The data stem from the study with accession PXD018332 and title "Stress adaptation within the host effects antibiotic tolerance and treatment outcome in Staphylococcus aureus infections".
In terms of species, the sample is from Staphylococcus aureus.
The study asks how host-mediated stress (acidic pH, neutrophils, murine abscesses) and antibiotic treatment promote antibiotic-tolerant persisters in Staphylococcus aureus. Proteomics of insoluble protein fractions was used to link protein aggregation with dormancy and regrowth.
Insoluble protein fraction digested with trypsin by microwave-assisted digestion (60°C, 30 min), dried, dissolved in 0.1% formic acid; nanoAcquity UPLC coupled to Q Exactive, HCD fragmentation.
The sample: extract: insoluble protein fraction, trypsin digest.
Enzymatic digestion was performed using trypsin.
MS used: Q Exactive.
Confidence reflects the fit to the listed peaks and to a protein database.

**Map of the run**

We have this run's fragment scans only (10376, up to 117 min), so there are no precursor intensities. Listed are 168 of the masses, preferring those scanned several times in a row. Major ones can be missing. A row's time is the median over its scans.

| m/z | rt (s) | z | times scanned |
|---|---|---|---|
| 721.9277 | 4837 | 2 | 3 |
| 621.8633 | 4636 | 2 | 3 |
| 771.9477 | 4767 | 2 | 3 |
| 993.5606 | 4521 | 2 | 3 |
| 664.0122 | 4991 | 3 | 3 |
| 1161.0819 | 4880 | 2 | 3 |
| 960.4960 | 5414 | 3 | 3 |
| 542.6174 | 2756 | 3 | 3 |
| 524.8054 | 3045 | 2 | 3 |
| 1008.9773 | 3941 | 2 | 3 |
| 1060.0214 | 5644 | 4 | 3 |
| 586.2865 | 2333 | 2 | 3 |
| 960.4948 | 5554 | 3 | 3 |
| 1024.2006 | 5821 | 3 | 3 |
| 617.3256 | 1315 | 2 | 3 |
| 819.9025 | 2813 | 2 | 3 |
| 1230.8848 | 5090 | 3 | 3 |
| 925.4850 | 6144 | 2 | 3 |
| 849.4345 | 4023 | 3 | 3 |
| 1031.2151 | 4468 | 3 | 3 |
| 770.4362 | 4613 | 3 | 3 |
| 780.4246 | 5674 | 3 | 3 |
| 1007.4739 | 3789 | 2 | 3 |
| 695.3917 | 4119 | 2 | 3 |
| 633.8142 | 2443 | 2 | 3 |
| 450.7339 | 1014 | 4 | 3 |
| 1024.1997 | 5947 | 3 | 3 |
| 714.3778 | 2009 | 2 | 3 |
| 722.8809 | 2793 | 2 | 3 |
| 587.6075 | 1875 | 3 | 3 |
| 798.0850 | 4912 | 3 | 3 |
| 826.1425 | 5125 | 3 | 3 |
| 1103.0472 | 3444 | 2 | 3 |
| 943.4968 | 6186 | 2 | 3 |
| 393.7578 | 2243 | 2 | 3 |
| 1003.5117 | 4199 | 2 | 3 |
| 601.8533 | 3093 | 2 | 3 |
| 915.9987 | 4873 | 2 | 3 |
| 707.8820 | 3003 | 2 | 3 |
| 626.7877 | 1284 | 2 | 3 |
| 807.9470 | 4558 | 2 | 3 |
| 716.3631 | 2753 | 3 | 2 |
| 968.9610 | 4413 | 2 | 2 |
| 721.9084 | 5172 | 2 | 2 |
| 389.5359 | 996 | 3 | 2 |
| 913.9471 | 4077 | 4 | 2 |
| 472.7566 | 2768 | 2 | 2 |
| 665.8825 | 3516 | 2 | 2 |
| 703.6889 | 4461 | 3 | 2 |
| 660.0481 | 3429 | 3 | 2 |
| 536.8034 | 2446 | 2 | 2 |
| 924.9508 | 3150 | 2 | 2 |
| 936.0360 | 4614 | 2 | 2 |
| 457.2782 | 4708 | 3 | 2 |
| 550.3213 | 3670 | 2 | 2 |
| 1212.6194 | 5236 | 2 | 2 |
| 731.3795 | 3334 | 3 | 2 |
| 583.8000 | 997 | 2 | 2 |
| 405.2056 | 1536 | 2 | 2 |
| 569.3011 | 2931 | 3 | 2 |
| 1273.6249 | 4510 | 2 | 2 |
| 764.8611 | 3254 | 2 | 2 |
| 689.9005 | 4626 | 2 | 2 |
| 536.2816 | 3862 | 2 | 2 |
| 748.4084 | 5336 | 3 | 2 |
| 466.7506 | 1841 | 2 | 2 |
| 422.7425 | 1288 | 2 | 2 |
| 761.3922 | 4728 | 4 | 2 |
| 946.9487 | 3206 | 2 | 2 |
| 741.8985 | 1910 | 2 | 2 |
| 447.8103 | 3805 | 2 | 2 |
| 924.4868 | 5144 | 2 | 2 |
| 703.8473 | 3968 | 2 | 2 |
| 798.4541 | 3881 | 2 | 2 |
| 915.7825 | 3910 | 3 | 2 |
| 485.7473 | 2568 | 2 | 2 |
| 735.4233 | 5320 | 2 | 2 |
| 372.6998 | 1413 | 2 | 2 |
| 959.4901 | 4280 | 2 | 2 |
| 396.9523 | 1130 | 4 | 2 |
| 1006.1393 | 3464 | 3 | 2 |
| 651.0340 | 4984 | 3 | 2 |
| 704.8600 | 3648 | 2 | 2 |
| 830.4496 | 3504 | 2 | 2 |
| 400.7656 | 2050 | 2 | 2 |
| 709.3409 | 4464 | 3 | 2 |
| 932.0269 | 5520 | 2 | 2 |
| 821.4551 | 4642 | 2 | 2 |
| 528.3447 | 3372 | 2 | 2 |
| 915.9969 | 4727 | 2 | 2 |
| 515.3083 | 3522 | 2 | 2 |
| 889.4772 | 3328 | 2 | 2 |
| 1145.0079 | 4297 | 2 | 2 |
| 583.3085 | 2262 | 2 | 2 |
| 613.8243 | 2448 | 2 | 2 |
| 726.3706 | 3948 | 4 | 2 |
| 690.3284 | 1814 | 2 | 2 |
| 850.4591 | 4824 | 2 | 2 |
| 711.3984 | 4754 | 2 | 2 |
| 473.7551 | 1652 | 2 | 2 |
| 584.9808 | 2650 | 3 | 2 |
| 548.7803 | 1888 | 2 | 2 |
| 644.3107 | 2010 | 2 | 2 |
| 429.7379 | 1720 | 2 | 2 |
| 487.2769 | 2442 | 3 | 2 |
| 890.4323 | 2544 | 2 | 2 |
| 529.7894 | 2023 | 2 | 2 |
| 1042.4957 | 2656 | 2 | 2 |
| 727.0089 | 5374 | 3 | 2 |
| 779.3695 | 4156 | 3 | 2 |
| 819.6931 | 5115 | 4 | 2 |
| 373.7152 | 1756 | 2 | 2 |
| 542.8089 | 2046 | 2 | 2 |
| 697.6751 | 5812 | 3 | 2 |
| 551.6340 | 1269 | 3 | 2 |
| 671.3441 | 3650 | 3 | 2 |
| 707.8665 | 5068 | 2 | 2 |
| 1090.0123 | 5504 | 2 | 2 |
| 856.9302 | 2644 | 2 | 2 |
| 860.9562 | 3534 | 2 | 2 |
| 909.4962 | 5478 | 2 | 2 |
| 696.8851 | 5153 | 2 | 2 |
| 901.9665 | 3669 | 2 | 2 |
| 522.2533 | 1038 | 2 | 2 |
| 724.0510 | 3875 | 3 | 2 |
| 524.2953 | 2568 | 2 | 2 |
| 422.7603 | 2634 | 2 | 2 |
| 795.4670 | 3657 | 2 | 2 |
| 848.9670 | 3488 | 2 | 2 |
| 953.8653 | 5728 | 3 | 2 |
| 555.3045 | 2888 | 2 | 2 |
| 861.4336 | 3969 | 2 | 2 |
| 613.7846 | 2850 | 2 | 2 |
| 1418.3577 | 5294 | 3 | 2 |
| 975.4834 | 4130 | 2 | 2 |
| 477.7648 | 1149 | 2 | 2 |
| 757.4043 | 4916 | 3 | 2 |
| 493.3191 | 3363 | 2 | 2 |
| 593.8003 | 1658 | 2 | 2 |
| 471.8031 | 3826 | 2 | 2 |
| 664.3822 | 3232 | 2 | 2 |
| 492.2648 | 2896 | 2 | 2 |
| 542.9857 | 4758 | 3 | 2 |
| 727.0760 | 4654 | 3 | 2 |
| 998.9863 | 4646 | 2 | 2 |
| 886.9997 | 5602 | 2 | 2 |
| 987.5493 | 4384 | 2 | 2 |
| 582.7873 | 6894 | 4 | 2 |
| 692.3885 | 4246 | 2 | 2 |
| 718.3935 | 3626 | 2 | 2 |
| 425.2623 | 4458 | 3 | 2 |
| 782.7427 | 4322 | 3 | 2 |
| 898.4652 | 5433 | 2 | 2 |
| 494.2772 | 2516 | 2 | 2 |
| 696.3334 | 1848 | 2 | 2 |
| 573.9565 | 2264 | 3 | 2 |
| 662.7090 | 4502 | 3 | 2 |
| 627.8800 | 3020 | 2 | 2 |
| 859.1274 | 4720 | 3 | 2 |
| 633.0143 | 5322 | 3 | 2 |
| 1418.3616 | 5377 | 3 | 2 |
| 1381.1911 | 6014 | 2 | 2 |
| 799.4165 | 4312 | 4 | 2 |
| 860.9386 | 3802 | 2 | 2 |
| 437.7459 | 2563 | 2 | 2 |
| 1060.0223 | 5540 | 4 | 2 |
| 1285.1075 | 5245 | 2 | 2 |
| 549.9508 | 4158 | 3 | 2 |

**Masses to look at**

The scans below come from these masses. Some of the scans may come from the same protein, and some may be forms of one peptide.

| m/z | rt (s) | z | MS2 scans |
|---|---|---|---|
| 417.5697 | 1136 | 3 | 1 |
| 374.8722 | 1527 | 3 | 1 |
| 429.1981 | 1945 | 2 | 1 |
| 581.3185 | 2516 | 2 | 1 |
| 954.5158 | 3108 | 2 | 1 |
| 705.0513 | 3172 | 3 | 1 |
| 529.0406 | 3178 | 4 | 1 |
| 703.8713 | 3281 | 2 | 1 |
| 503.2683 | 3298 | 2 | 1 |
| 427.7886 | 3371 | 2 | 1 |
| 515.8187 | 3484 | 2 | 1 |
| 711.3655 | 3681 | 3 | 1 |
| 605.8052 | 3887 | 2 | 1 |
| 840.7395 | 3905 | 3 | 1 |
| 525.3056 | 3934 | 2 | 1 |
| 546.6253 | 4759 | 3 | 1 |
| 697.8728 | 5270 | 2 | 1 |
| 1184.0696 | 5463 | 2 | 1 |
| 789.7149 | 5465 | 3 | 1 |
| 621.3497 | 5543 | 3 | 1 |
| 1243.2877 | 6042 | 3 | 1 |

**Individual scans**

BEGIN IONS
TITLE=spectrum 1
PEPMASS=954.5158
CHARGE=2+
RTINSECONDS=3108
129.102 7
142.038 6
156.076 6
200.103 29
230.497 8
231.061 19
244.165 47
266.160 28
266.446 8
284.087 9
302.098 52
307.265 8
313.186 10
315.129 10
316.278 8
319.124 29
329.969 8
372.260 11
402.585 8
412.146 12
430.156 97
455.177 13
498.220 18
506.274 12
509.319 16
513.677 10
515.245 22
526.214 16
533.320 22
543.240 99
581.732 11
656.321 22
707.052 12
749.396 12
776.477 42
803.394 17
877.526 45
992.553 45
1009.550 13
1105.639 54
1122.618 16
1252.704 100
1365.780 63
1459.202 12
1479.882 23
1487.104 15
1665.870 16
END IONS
Ion assignments: 129.102 (y(1)-H2O), 200.103 (AQ internal), 231.061 (b(2)), 244.165 (y(2)), 266.160 (HK internal), 284.087 (b(3)-H2O), 302.098 (b(3)), 313.186 (AQI internal), 315.129 (DAQ internal), 372.260 (y(3)), 412.146 (b(4)-H2O), 430.156 (b(4)), 509.319 (y(4)), 515.245 (a(5)), 526.214 (b(5)-NH3), 533.320 (PGIHK internal), 543.240 (b(5)), 656.321 (b(6)), 776.477 (y(7)), 803.394 (b(7)), 877.526 (y(8)), 992.553 (y(9)), 1105.639 (y(10)), 1252.704 (y(11)), 1365.780 (y(12))
Shortlist:
  DDAQIIFIDTPGIHKPK 0.99
Protein: GTPase Era (era, P64084)

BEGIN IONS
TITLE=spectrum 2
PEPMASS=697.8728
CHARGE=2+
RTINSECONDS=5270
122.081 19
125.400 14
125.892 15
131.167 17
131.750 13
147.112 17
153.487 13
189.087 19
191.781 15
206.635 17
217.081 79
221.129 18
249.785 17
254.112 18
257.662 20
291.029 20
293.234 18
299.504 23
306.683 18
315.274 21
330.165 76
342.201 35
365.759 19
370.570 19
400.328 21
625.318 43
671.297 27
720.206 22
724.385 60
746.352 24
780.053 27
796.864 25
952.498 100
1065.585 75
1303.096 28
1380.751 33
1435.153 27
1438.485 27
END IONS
Ion assignments: 147.112 (y(1)), 189.087 (a(2)), 217.081 (b(2)), 330.165 (b(3)), 342.201 (DIL internal), 625.318 (y(5)), 724.385 (y(6)), 952.498 (y(8)), 1065.585 (y(9))
Shortlist:
  TDILDLVSEYVK 0.99
Protein: DNA primase (dnaG, O05338)

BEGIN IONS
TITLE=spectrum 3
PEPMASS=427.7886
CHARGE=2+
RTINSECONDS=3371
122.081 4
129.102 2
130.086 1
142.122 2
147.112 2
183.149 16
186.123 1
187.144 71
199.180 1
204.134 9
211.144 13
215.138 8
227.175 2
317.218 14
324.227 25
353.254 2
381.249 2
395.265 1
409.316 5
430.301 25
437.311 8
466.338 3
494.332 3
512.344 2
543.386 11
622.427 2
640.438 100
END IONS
Ion assignments: 129.102 (y(1)-H2O), 130.086 (y(1)-NH3), 147.112 (y(1)), 183.149 (LP-CO internal), 186.123 (y(2)-H2O), 187.144 (a(2)), 199.180 (IL-CO internal), 204.134 (y(2)), 211.144 (LP internal), 215.138 (b(2)), 227.175 (IL internal), 317.218 (y(3)), 324.227 (LPI internal), 430.301 (y(4)), 437.311 (LPIL internal), 494.332 (PILLG internal), 543.386 (y(5)), 640.438 (y(6))
Shortlist:
  TLPILLGK 0.99
Protein: 1,4-dihydroxy-2-naphthoate octaprenyltransferase (menA, A0A641AA84)

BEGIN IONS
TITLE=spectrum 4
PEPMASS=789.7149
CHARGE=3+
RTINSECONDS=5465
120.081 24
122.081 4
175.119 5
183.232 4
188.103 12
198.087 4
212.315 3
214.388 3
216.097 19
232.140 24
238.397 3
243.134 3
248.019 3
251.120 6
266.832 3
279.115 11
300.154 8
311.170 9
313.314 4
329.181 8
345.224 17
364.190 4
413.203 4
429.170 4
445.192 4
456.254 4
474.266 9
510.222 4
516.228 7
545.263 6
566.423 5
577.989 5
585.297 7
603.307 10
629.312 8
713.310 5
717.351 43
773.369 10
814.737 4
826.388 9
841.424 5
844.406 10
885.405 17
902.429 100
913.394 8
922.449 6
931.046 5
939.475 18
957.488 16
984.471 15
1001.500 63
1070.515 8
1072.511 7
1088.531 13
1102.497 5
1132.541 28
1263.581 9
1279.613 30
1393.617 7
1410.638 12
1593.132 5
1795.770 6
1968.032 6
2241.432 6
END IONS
Ion assignments: 120.081 (imm F), 175.119 (y(1)), 188.103 (a(2)), 198.087 (b(2)-H2O), 216.097 (b(2)), 232.140 (y(2)), 243.134 (EI internal), 251.120 (MF-CO internal), 279.115 (MF internal), 300.154 (IDA internal), 311.170 (b(3)-H2O), 329.181 (b(3)), 345.224 (y(3)), 429.170 (NANE internal), 445.192 (SEID internal), 456.254 (y(4)-H2O), 474.266 (y(4)), 585.297 (y(5)-H2O), 603.307 (y(5)), 717.351 (y(6)), 773.369 (b(7)), 826.388 (b(8)-H2O), 844.406 (b(8)), 885.405 (y(8)-NH3), 902.429 (y(8)), 939.475 (b(9)-H2O), 957.488 (b(9)), 984.471 (y(9)-NH3), 1001.500 (y(9)), 1070.515 (b(10)-H2O), 1088.531 (b(10)), 1132.541 (y(10)), 1279.613 (y(11)), 1393.617 (y(12)-NH3), 1410.638 (y(12))
Shortlist:
  NTLSEIDAIMFMVNANEEIGR 0.99
Protein: GTPase Era (era, P64084)

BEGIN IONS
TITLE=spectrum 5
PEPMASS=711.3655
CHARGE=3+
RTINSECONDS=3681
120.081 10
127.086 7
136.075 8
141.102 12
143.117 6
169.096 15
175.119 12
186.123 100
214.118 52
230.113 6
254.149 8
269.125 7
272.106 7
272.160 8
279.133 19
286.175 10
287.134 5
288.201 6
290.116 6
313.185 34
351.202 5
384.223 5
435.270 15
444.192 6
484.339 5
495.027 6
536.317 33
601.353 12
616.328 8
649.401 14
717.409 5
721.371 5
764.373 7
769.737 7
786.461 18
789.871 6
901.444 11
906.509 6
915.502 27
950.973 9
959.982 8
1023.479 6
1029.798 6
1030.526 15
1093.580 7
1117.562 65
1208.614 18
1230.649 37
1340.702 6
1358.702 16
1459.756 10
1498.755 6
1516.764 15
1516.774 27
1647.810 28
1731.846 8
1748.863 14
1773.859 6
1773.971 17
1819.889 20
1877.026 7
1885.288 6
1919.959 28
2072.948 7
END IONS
Ion assignments: 120.081 (imm F), 175.119 (y(1)), 186.123 (a(2)), 214.118 (b(2)), 230.113 (TQ internal), 254.149 (VAT-H2O internal), 269.125 (GTQ-H2O internal), 272.106 (TMG-H2O internal), 272.160 (VAT internal), 287.134 (GTQ internal), 288.201 (y(2)), 290.116 (TMG internal), 313.185 (b(3)), 384.223 (b(4)), 435.270 (y(3)), 536.317 (y(4)), 649.401 (y(5)), 721.371 (y(12)-H2O^2), 786.461 (y(6)), 789.871 (b(15)-H2O^2), 901.444 (y(16)-H2O^2), 915.502 (y(7)), 950.973 (y(17)-H2O^2), 959.982 (y(17)^2), 1030.526 (y(8)), 1117.562 (y(9)), 1230.649 (y(10)), 1340.702 (y(11)-H2O), 1358.702 (y(11)), 1459.756 (y(12)), 1498.755 (y(13)-H2O), 1516.774 (y(13)), 1647.810 (y(14)), 1731.846 (y(15)-NH3), 1748.863 (y(15)), 1819.889 (y(16))
Shortlist:
  NVVATMGTQLSDEHITFIR 0.99
Protein: DNA primase (dnaG, O05338)

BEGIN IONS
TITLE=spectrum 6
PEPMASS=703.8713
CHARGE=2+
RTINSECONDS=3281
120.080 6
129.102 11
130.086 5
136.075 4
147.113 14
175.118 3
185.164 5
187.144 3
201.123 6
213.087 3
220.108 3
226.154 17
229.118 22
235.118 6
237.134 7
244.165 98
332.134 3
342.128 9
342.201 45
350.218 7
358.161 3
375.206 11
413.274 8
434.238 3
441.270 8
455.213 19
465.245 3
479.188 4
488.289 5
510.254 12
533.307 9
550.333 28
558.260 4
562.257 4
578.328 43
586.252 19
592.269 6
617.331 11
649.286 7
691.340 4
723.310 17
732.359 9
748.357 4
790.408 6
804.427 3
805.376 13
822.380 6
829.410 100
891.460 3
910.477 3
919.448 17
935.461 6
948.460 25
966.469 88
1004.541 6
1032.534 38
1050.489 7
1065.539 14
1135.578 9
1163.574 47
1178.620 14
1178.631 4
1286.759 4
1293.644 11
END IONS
Ion assignments: 129.102 (y(1)-H2O), 130.086 (y(1)-NH3), 147.113 (y(1)), 201.123 (a(2)), 213.087 (PD internal), 226.154 (y(2)-H2O), 229.118 (b(2)), 235.118 (HP internal), 237.134 (VH internal), 244.165 (y(2)), 342.128 (PDE internal), 342.201 (b(3)), 350.218 (LVH internal), 358.161 (DEL internal), 375.206 (y(3)), 413.274 (a(4)), 441.270 (b(4)), 455.213 (PDEL internal), 465.245 (DLVH internal), 479.188 (HPDE internal), 488.289 (y(4)), 550.333 (a(5)), 578.328 (b(5)), 586.252 (PDELM internal), 617.331 (y(5)), 732.359 (y(6)), 790.408 (b(7)), 829.410 (y(7)), 891.460 (a(8)), 919.448 (b(8)), 948.460 (y(8)-H2O), 966.469 (y(8)), 1004.541 (a(9)), 1032.534 (b(9)), 1065.539 (y(9)), 1135.578 (a(10)), 1163.574 (b(10)), 1178.620 (y(10)), 1293.644 (y(11))
Shortlist:
  IDLVHPDELMPK 0.99
Protein: GTPase Era (era, P64084)

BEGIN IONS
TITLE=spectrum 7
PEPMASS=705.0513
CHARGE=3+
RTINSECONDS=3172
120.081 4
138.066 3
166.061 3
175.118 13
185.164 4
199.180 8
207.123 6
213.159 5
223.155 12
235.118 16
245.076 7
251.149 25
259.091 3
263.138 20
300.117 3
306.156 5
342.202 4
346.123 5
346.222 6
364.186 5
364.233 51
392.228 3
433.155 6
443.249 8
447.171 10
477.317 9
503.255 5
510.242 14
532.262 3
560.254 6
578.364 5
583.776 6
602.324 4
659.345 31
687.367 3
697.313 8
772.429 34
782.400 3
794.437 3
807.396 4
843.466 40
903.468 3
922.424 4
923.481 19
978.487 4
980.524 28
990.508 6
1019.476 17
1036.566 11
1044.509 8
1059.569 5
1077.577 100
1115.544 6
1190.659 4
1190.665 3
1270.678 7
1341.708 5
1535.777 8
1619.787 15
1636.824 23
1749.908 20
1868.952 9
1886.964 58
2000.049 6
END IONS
Ion assignments: 175.118 (y(1)), 199.180 (a(2)), 207.123 (PH-CO internal), 223.155 (LH-CO internal), 235.118 (PH internal), 251.149 (LH internal), 259.091 (EE internal), 306.156 (PHA internal), 346.123 (SEE internal), 346.222 (b(3)-H2O), 364.233 (b(3)), 447.171 (TSEE internal), 477.317 (b(4)), 503.255 (y(4)), 578.364 (b(5)), 602.324 (y(5)), 659.345 (y(6)), 772.429 (y(7)), 794.437 (b(7)), 843.466 (y(8)), 923.481 (b(8)), 980.524 (y(9)), 1036.566 (b(9)), 1059.569 (y(10)-H2O), 1077.577 (y(10)), 1190.665 (y(11)), 1270.678 (b(11)), 1341.708 (b(12)), 1535.777 (y(14)), 1619.787 (y(15)-NH3), 1636.824 (y(15)), 1749.908 (y(16)), 1868.952 (y(17)-H2O), 1886.964 (y(17)), 2000.049 (y(18))
Shortlist:
  ILHLTSEEIPHAIGVNVDR 0.99
Protein: GTPase Era (era, P64084)

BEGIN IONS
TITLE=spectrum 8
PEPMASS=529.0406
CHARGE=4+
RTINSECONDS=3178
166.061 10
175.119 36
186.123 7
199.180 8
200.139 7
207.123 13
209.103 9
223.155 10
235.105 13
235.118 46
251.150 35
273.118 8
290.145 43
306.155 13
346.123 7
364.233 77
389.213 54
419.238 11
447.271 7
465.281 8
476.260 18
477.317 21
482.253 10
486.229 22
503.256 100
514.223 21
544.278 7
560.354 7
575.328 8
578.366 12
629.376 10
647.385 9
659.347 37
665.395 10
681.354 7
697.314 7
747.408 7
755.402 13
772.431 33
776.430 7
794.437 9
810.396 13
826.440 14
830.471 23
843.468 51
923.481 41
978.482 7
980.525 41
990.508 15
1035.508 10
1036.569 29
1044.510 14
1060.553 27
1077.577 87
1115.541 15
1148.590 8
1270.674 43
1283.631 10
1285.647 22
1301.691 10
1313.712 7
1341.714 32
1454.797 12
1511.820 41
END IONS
Same neutral mass as scan 7, at another charge and at about the same time. Shared peaks include that scan's b(12), y(1), y(4), y(6), y(7), y(8), y(9) and y(10).
Ion assignments: 175.119 (y(1)), 199.180 (a(2)), 207.123 (PH-CO internal), 209.103 (HA internal), 223.155 (LH-CO internal), 235.118 (PH internal), 251.150 (LH internal), 273.118 (y(2)-NH3), 290.145 (y(2)), 306.155 (PHA internal), 346.123 (SEE internal), 364.233 (b(3)), 389.213 (y(3)), 419.238 (IPHA internal), 465.281 (LHLT internal), 476.260 (PHAIG internal), 477.317 (b(4)), 482.253 (y(9)-NH3^2), 486.229 (y(4)-NH3), 503.256 (y(4)), 560.354 (b(5)-H2O), 575.328 (PHAIGV internal), 578.366 (b(5)), 647.385 (b(6)-H2O), 659.347 (y(6)), 665.395 (b(6)), 747.408 (b(14)-H2O^2), 755.402 (y(7)-NH3), 772.431 (y(7)), 776.430 (b(7)-H2O), 794.437 (b(7)), 810.396 (y(15)-NH3^2), 826.440 (y(8)-NH3), 843.468 (y(8)), 923.481 (b(8)), 980.525 (y(9)), 1036.569 (b(9)), 1060.553 (y(10)-NH3), 1077.577 (y(10)), 1270.674 (b(11)), 1301.691 (y(12)-H2O), 1313.712 (a(12)), 1341.714 (b(12)), 1454.797 (b(13)), 1511.820 (b(14))
Shortlist:
  ILHLTSEEIPHAIGVNVDR 0.99
Protein: GTPase Era (era, P64084)

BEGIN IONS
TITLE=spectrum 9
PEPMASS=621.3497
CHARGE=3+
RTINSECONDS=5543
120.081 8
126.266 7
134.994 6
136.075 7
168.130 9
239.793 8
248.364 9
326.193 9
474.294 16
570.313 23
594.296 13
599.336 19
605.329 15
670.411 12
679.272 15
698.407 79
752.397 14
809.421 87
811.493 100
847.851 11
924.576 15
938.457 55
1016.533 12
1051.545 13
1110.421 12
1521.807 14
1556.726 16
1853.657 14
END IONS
Ion assignments: 120.081 (imm F), 474.294 (y(4)), 599.336 (b(5)), 605.329 (y(5)), 670.411 (a(6)), 698.407 (b(6)), 752.397 (y(6)), 809.421 (y(7)), 811.493 (b(7)), 924.576 (b(8)), 938.457 (y(8)), 1051.545 (y(9))
Shortlist:
  KLDEIVLLEGFMDVIK 0.99
Protein: DNA primase (dnaG, O05338)

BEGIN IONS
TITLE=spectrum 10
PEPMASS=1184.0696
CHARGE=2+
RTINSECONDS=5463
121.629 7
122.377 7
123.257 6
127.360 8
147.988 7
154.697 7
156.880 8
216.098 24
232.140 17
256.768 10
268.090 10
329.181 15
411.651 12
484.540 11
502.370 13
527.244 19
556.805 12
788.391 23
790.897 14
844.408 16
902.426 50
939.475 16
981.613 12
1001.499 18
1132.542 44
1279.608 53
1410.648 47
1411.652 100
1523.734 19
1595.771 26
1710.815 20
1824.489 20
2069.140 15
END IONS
Same neutral mass as scan 4, in a different charge state and at about the same time. The peaks in common include that scan's b(3), b(8), y(2), y(8), y(9), y(10), y(11) and y(12).
Ion assignments: 216.098 (b(2)), 232.140 (y(2)), 329.181 (b(3)), 527.244 (b(5)-H2O), 788.391 (y(7)), 844.408 (b(8)), 902.426 (y(8)), 939.475 (b(9)-H2O), 1001.499 (y(9)), 1132.542 (y(10)), 1279.608 (y(11)), 1410.648 (y(12)), 1523.734 (y(13))
Shortlist:
  NTLSEIDAIMFMVNANEEIGR 0.99
Protein: GTPase Era (era, P64084)

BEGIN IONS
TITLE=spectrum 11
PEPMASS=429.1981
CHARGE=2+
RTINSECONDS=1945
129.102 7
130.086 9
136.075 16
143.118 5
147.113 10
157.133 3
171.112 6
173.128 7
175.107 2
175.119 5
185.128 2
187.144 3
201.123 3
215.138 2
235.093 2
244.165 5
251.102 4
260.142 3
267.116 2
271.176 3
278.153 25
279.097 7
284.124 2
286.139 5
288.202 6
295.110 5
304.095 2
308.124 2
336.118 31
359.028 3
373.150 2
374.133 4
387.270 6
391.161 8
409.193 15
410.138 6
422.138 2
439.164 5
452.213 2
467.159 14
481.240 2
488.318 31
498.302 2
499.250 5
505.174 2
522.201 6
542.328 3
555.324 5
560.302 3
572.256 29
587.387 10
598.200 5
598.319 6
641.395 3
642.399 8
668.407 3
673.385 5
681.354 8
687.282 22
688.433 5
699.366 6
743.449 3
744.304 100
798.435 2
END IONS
Ion assignments: 129.102 (y(1)-H2O), 130.086 (y(1)-NH3), 136.075 (imm Y), 143.118 (a(2)), 147.113 (y(1)), 171.112 (b(2)), 251.102 (DY-CO internal), 260.142 (y(2)-H2O), 267.116 (YM-CO internal), 278.153 (y(2)), 279.097 (DY internal), 286.139 (b(3)), 295.110 (YM internal), 336.118 (GDY internal), 409.193 (y(3)), 410.138 (DYM internal), 467.159 (GDYM internal), 572.256 (y(4)), 687.282 (y(5)), 744.304 (y(6))
Shortlist:
  LGDYMMK 0.99
Protein: GTPase Era (era, P64084)

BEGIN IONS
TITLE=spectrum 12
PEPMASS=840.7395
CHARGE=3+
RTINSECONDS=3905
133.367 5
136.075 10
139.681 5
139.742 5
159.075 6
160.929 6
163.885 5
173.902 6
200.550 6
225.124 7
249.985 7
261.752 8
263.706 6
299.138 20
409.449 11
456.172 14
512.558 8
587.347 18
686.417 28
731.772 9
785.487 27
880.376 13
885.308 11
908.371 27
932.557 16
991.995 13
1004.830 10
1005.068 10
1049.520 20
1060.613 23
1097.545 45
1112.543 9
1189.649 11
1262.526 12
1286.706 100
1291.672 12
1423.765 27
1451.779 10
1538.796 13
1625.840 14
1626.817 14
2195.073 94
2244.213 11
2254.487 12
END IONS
Ion assignments: 136.075 (imm Y), 299.138 (a(2)), 456.172 (PDDQ internal), 587.347 (y(5)), 686.417 (y(6)), 785.487 (y(7)), 932.557 (y(8)), 1060.613 (y(9)), 1097.545 (y(19)^2), 1189.649 (y(10)), 1286.706 (y(11)), 1423.765 (y(12)), 1538.796 (y(13)), 1625.840 (y(14))
Shortlist:
  YYPDDQISDHPEQFVVGEIIR 0.99
Protein: GTPase Era (era, P64084)

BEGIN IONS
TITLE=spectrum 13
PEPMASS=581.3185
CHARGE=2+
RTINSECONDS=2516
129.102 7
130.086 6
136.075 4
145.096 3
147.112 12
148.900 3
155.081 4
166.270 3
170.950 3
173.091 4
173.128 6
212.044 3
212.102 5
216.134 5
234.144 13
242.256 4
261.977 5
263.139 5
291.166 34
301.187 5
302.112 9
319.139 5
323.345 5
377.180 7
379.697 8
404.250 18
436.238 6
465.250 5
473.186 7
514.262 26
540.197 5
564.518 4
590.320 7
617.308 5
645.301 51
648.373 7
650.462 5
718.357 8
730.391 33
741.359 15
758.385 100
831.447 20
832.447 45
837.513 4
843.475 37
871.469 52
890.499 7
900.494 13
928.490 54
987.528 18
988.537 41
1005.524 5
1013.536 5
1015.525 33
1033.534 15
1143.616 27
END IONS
Ion assignments: 129.102 (y(1)-H2O), 130.086 (y(1)-NH3), 147.112 (y(1)), 216.134 (y(2)-H2O), 234.144 (y(2)), 291.166 (y(3)), 379.697 (b(6)^2), 404.250 (y(4)), 436.238 (b(7)^2), 514.262 (b(4)), 617.308 (a(5)), 645.301 (b(5)), 648.373 (y(6)), 730.391 (a(6)), 741.359 (b(6)-NH3), 758.385 (b(6)), 843.475 (a(7)), 871.469 (b(7)), 890.499 (y(8)), 900.494 (a(8)), 928.490 (b(8)), 987.528 (a(9)), 1005.524 (y(9)), 1015.525 (b(9))
Shortlist:
  RDIEMLLGSK 0.99
Protein: GTPase Era (era, P64084)

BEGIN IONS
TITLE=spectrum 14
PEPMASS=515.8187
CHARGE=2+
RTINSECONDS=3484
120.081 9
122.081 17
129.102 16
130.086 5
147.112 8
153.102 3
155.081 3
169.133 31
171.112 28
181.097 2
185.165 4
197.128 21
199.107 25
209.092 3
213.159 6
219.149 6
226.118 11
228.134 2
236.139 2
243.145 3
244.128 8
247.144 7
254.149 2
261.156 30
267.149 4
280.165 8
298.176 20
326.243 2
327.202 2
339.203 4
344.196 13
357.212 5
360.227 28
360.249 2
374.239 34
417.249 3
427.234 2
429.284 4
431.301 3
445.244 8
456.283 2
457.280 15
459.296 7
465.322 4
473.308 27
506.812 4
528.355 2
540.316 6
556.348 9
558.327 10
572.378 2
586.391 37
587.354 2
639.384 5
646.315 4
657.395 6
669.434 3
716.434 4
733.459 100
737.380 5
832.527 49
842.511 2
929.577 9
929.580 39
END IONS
Ion assignments: 120.081 (imm F), 129.102 (y(1)-H2O), 130.086 (y(1)-NH3), 147.112 (y(1)), 169.133 (PV-CO internal), 171.112 (a(2)), 181.097 (b(2)-H2O), 185.165 (LV-CO internal), 197.128 (PV internal), 199.107 (b(2)), 213.159 (LV internal), 219.149 (VF-CO internal), 228.134 (LN internal), 243.145 (y(2)-H2O), 244.128 (y(2)-NH3), 247.144 (VF internal), 261.156 (y(2)), 280.165 (b(3)-H2O), 298.176 (b(3)), 326.243 (LVL internal), 327.202 (VLN internal), 344.196 (PVF internal), 357.212 (y(3)-NH3), 360.227 (VFL internal), 374.239 (y(3)), 417.249 (a(4)), 427.234 (b(4)-H2O), 445.244 (b(4)), 456.283 (y(4)-NH3), 457.280 (PVFL internal), 459.296 (VFLV internal), 473.308 (y(4)), 506.812 (prec-H2O^2), 540.316 (b(5)-H2O), 556.348 (PVFLV internal), 558.327 (b(5)), 586.391 (y(5)), 639.384 (b(6)-H2O), 657.395 (b(6)), 669.434 (PVFLVL internal), 716.434 (y(6)-NH3), 733.459 (y(6)), 832.527 (y(7)), 929.580 (y(8))
Shortlist:
  TPVFLVLNK 0.99
Protein: GTPase Era (era, P64084)

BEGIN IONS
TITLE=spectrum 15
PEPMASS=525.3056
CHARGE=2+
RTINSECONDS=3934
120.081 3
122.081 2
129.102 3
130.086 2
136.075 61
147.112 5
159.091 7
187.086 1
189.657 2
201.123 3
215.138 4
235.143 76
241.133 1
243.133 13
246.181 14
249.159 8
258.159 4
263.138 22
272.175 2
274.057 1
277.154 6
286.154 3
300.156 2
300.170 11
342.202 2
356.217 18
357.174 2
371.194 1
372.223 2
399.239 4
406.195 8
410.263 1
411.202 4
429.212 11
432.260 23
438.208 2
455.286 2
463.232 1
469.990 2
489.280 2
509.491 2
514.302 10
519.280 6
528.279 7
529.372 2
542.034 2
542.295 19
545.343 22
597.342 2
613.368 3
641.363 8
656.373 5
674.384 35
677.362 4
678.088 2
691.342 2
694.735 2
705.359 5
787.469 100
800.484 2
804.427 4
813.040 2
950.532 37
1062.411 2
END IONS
Ion assignments: 129.102 (y(1)-H2O), 130.086 (y(1)-NH3), 136.075 (imm Y), 147.112 (y(1)), 159.091 (imm W), 215.138 (LE-CO internal), 235.143 (a(2)), 243.133 (LE internal), 246.181 (y(2)), 249.159 (YL-CO internal), 258.159 (WV-CO internal), 263.138 (b(2)), 272.175 (LW-CO internal), 277.154 (YL internal), 286.154 (WV internal), 300.170 (LW internal), 356.217 (LEL internal), 399.239 (LWV internal), 406.195 (YLE internal), 411.202 (ELW-H2O internal), 429.212 (ELW internal), 432.260 (y(3)), 519.280 (YLEL internal), 528.279 (ELWV internal), 542.295 (LELW internal), 545.343 (y(4)), 656.373 (y(5)-H2O), 674.384 (y(5)), 787.469 (y(6)), 804.427 (b(6)), 950.532 (y(7))
Shortlist:
  VYLELWVK 0.99
Protein: GTPase Era (era, P64084)

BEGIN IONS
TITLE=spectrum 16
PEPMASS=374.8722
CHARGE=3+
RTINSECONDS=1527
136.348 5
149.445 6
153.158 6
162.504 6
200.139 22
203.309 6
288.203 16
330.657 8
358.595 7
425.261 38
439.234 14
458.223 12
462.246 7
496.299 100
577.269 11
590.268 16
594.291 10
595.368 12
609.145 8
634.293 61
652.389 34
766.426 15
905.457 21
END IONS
Ion assignments: 200.139 (a(2)), 288.203 (y(2)), 425.261 (y(3)), 439.234 (y(8)-H2O^2), 496.299 (y(4)), 595.368 (y(5)), 652.389 (y(6)), 766.426 (y(7))
Shortlist:
  NIENGVAHIR 0.99
Protein: Small ribosomal subunit protein uS11 (rpsK, P66356)

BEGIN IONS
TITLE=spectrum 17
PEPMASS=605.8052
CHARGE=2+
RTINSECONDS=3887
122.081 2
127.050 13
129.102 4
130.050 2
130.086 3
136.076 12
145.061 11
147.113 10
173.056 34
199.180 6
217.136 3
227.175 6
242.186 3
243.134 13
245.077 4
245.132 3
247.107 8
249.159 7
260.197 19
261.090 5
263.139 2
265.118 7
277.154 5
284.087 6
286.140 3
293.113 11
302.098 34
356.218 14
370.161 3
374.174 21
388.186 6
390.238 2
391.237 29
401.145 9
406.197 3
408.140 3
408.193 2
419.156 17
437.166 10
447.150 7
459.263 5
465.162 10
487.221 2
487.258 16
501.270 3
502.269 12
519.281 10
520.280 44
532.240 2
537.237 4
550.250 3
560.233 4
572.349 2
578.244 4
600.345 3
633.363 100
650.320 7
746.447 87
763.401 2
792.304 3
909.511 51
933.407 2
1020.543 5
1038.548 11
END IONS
Ion assignments: 129.102 (y(1)-H2O), 130.086 (y(1)-NH3), 136.076 (imm Y), 145.061 (a(2)), 147.113 (y(1)), 173.056 (b(2)), 199.180 (II-CO internal), 217.136 (ML-CO internal), 227.175 (II internal), 242.186 (y(2)-H2O), 243.134 (IE internal), 245.077 (DE internal), 245.132 (ML internal), 249.159 (YI-CO internal), 260.197 (y(2)), 261.090 (EM internal), 265.118 (EY-CO internal), 277.154 (YI internal), 284.087 (b(3)-H2O), 293.113 (EY internal), 302.098 (b(3)), 356.218 (IIE internal), 374.174 (IEM internal), 388.186 (EYI-H2O internal), 390.238 (YII internal), 391.237 (y(3)), 406.197 (EYI internal), 408.140 (DEY internal), 437.166 (a(4)), 447.150 (b(4)-H2O), 465.162 (b(4)), 487.258 (IIEM internal), 502.269 (y(4)-H2O), 519.281 (EYII internal), 520.280 (y(4)), 550.250 (a(5)), 560.233 (b(5)-H2O), 578.244 (b(5)), 633.363 (y(5)), 746.447 (y(6)), 909.511 (y(7)), 933.407 (b(8)-H2O), 1020.543 (y(8)-H2O), 1038.548 (y(8))
Shortlist:
  GDEYIIEMLK 0.99
Protein: GTPase Era (era, P64084)

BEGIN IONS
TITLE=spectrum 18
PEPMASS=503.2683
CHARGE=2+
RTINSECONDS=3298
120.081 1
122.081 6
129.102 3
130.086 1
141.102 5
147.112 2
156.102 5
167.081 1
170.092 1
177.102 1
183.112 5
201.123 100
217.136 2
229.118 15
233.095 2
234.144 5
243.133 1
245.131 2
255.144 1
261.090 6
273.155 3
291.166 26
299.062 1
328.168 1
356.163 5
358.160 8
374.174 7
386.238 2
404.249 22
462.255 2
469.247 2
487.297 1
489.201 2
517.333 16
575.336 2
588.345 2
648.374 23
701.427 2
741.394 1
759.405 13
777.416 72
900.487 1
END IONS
Compared with scan 13, this peptide measures about 156.10 Da lighter. The peaks in common include that scan's y(1), y(2), y(3), y(4) and y(6). Moved by the same mass: that scan's b(4) to 358.160 (b(3) here), b(5) to 489.201 (b(4) here).
Ion assignments: 129.102 (y(1)-H2O), 130.086 (y(1)-NH3), 147.112 (y(1)), 201.123 (a(2)), 217.136 (ML-CO internal), 229.118 (b(2)), 233.095 (EM-CO internal), 234.144 (y(2)), 243.133 (IE internal), 245.131 (ML internal), 261.090 (EM internal), 273.155 (y(3)-H2O), 291.166 (y(3)), 356.163 (IEM-H2O internal), 358.160 (b(3)), 374.174 (IEM internal), 386.238 (y(4)-H2O), 404.249 (y(4)), 489.201 (b(4)), 517.333 (y(5)), 648.374 (y(6)), 759.405 (y(7)-H2O), 777.416 (y(7))
Shortlist:
  DIEMLLGSK 0.99
Protein: GTPase Era (era, P64084)

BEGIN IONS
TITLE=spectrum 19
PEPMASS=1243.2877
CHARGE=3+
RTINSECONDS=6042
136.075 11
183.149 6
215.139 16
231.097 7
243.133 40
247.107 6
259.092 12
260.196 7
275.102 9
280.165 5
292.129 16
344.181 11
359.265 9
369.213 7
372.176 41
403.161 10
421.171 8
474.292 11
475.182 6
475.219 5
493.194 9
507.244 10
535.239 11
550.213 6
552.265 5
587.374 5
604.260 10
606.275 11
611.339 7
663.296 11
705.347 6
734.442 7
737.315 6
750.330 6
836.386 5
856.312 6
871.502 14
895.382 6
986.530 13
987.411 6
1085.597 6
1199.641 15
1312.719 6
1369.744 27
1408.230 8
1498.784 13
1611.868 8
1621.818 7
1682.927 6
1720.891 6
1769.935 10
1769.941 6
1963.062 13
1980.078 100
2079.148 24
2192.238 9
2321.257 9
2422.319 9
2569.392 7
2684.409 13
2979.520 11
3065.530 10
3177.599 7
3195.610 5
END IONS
Ion assignments: 136.075 (imm Y), 215.139 (a(2)), 231.097 (TE internal), 243.133 (b(2)), 259.092 (EE internal), 260.196 (y(2)), 292.129 (YQ internal), 344.181 (a(3)), 359.265 (y(3)), 369.213 (PISA internal), 372.176 (b(3)), 403.161 (EYQ-H2O internal), 421.171 (EYQ internal), 474.292 (y(4)), 493.194 (DFTE internal), 507.244 (a(4)), 535.239 (b(4)), 550.213 (EEYQ internal), 587.374 (y(5)), 611.339 (PISALE internal), 663.296 (b(5)), 734.442 (y(6)), 750.330 (b(6)), 871.502 (y(7)), 895.382 (b(7)-H2O), 986.530 (y(8)), 1085.597 (y(9)), 1199.641 (y(10)), 1312.719 (y(11)), 1369.744 (y(12)), 1408.230 (y(25)^2), 1498.784 (y(13)), 1611.868 (y(14)), 1769.941 (y(16)), 1963.062 (y(18)-NH3), 1980.078 (y(18)), 2079.148 (y(19)), 2192.238 (y(20)), 2321.257 (y(21)), 2422.319 (y(22)), 2569.392 (y(23)), 2684.409 (y(24)), 3065.530 (y(27))
Shortlist:
  IEEYQSYMDFTEIVPISALEGLNVDHFIDVLK 0.99
Protein: GTPase Era (era, P64084)

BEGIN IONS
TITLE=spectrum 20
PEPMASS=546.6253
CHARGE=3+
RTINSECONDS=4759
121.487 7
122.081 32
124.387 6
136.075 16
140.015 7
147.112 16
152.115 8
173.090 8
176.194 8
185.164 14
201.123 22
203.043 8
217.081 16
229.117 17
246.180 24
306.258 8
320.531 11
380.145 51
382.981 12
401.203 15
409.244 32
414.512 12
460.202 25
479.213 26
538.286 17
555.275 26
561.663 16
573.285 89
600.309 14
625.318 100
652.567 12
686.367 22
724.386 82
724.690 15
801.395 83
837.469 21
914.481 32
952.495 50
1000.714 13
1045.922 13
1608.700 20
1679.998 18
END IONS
Against scan 2, the neutral mass is about 243.12 Da heavier. The peaks in common include scan 2's y(1), y(5), y(6) and y(8). Moved by the same mass: scan 2's b(2) to 460.202 (b(4) here), b(3) to 573.285 (b(5) here).
Ion assignments: 136.075 (imm Y), 147.112 (y(1)), 173.090 (b(3)^2), 201.123 (DI-CO internal), 217.081 (TD internal), 229.117 (DI internal), 246.180 (y(2)), 380.145 (SEY internal), 401.203 (b(7)^2), 409.244 (y(3)), 460.202 (b(4)), 479.213 (VSEY internal), 538.286 (y(4)), 555.275 (b(5)-H2O), 573.285 (b(5)), 625.318 (y(5)), 686.367 (b(6)), 724.386 (y(6)), 801.395 (b(7)), 837.469 (y(7)), 914.481 (b(8)), 952.495 (y(8))
Shortlist:
  DKTDILDLVSEYVK 0.99
Protein: DNA primase (dnaG, O05338)

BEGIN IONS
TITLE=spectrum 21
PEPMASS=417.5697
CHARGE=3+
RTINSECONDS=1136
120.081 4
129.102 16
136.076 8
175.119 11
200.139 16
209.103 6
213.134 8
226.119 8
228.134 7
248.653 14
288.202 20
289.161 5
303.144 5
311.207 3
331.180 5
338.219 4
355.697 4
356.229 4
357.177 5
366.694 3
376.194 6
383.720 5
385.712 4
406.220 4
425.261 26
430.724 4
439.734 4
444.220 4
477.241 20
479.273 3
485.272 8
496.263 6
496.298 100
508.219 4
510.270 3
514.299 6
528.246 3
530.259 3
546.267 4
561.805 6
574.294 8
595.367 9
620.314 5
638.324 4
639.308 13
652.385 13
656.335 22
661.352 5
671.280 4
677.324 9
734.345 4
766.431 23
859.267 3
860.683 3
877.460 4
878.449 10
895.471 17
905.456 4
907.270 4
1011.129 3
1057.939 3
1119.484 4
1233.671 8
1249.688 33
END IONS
Against scan 16, this peptide measures about 128.09 Da heavier. Recurring here: that scan's y(2), y(3), y(4), y(5), y(6) and y(7).
Ion assignments: 175.119 (y(1)), 200.139 (NI-CO internal), 209.103 (AH internal), 213.134 (y(3)^2), 226.119 (b(2)-NH3), 228.134 (NI internal), 248.653 (y(4)^2), 288.202 (y(2)), 338.219 (b(3)-H2O), 356.229 (b(3)), 357.177 (NIE internal), 383.720 (y(7)^2), 425.261 (y(3)), 479.273 (y(4)-NH3), 485.272 (b(4)), 496.298 (y(4)), 561.805 (y(10)^2), 595.367 (y(5)), 638.324 (b(6)-H2O), 639.308 (b(6)-NH3), 652.385 (y(6)), 656.335 (b(6)), 766.431 (y(7)), 877.460 (y(8)-H2O), 878.449 (y(8)-NH3), 895.471 (y(8))
Shortlist:
  KNIENGVAHIR 0.99
Protein: Small ribosomal subunit protein uS11 (rpsK, P66356)

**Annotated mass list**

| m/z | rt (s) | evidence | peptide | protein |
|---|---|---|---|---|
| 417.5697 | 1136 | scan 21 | KNIENGVAHIR | rpsK |
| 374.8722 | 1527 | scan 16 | NIENGVAHIR | rpsK |
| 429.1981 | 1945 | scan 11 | LGDYMMK | era |
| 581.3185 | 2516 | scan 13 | RDIEMLLGSK | era |
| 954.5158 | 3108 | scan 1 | DDAQIIFIDTPGIHKPK | era |
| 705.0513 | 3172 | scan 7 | ILHLTSEEIPHAIGVNVDR | era |
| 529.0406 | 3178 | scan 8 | ILHLTSEEIPHAIGVNVDR | era |
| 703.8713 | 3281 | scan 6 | IDLVHPDELMPK | era |
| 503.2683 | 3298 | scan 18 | DIEMLLGSK | era |
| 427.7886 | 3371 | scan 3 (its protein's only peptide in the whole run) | TLPILLGK | menA (rests on one peptide) |
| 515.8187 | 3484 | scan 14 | TPVFLVLNK | era |
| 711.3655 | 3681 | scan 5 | NVVATMGTQLSDEHITFIR | dnaG |
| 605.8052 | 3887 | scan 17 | GDEYIIEMLK | era |
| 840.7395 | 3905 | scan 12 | YYPDDQISDHPEQFVVGEIIR | era |
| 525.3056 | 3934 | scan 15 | VYLELWVK | era |
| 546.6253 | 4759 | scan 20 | DKTDILDLVSEYVK | dnaG |
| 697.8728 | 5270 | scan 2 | TDILDLVSEYVK | dnaG |
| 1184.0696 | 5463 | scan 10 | NTLSEIDAIMFMVNANEEIGR | era |
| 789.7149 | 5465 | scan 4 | NTLSEIDAIMFMVNANEEIGR | era |
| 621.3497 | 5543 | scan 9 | KLDEIVLLEGFMDVIK | dnaG |
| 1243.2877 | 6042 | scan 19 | IEEYQSYMDFTEIVPISALEGLNVDHFIDVLK | era |

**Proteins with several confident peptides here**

- Scans 1, 4, 6, 7, 8, 10, 11, 12, 13, 14, 15, 17, 18 and 19: 12 peptides of GTPase Era (era, P64084). These scans cover residues 52-68, 71-77, 81-111, 115-167, 176-196, 199-217 and 260-277 of its 299 residues.
- Scans 2, 5, 9 and 20: 4 peptides of DNA primase (dnaG, O05338). These scans cover residues 13-26, 258-273 and 281-299 of its 605 residues.
- Scans 16 and 21: 2 peptides of Small ribosomal subunit protein uS11 (rpsK, P66356). These scans cover residues 14-24 of its 129 residues.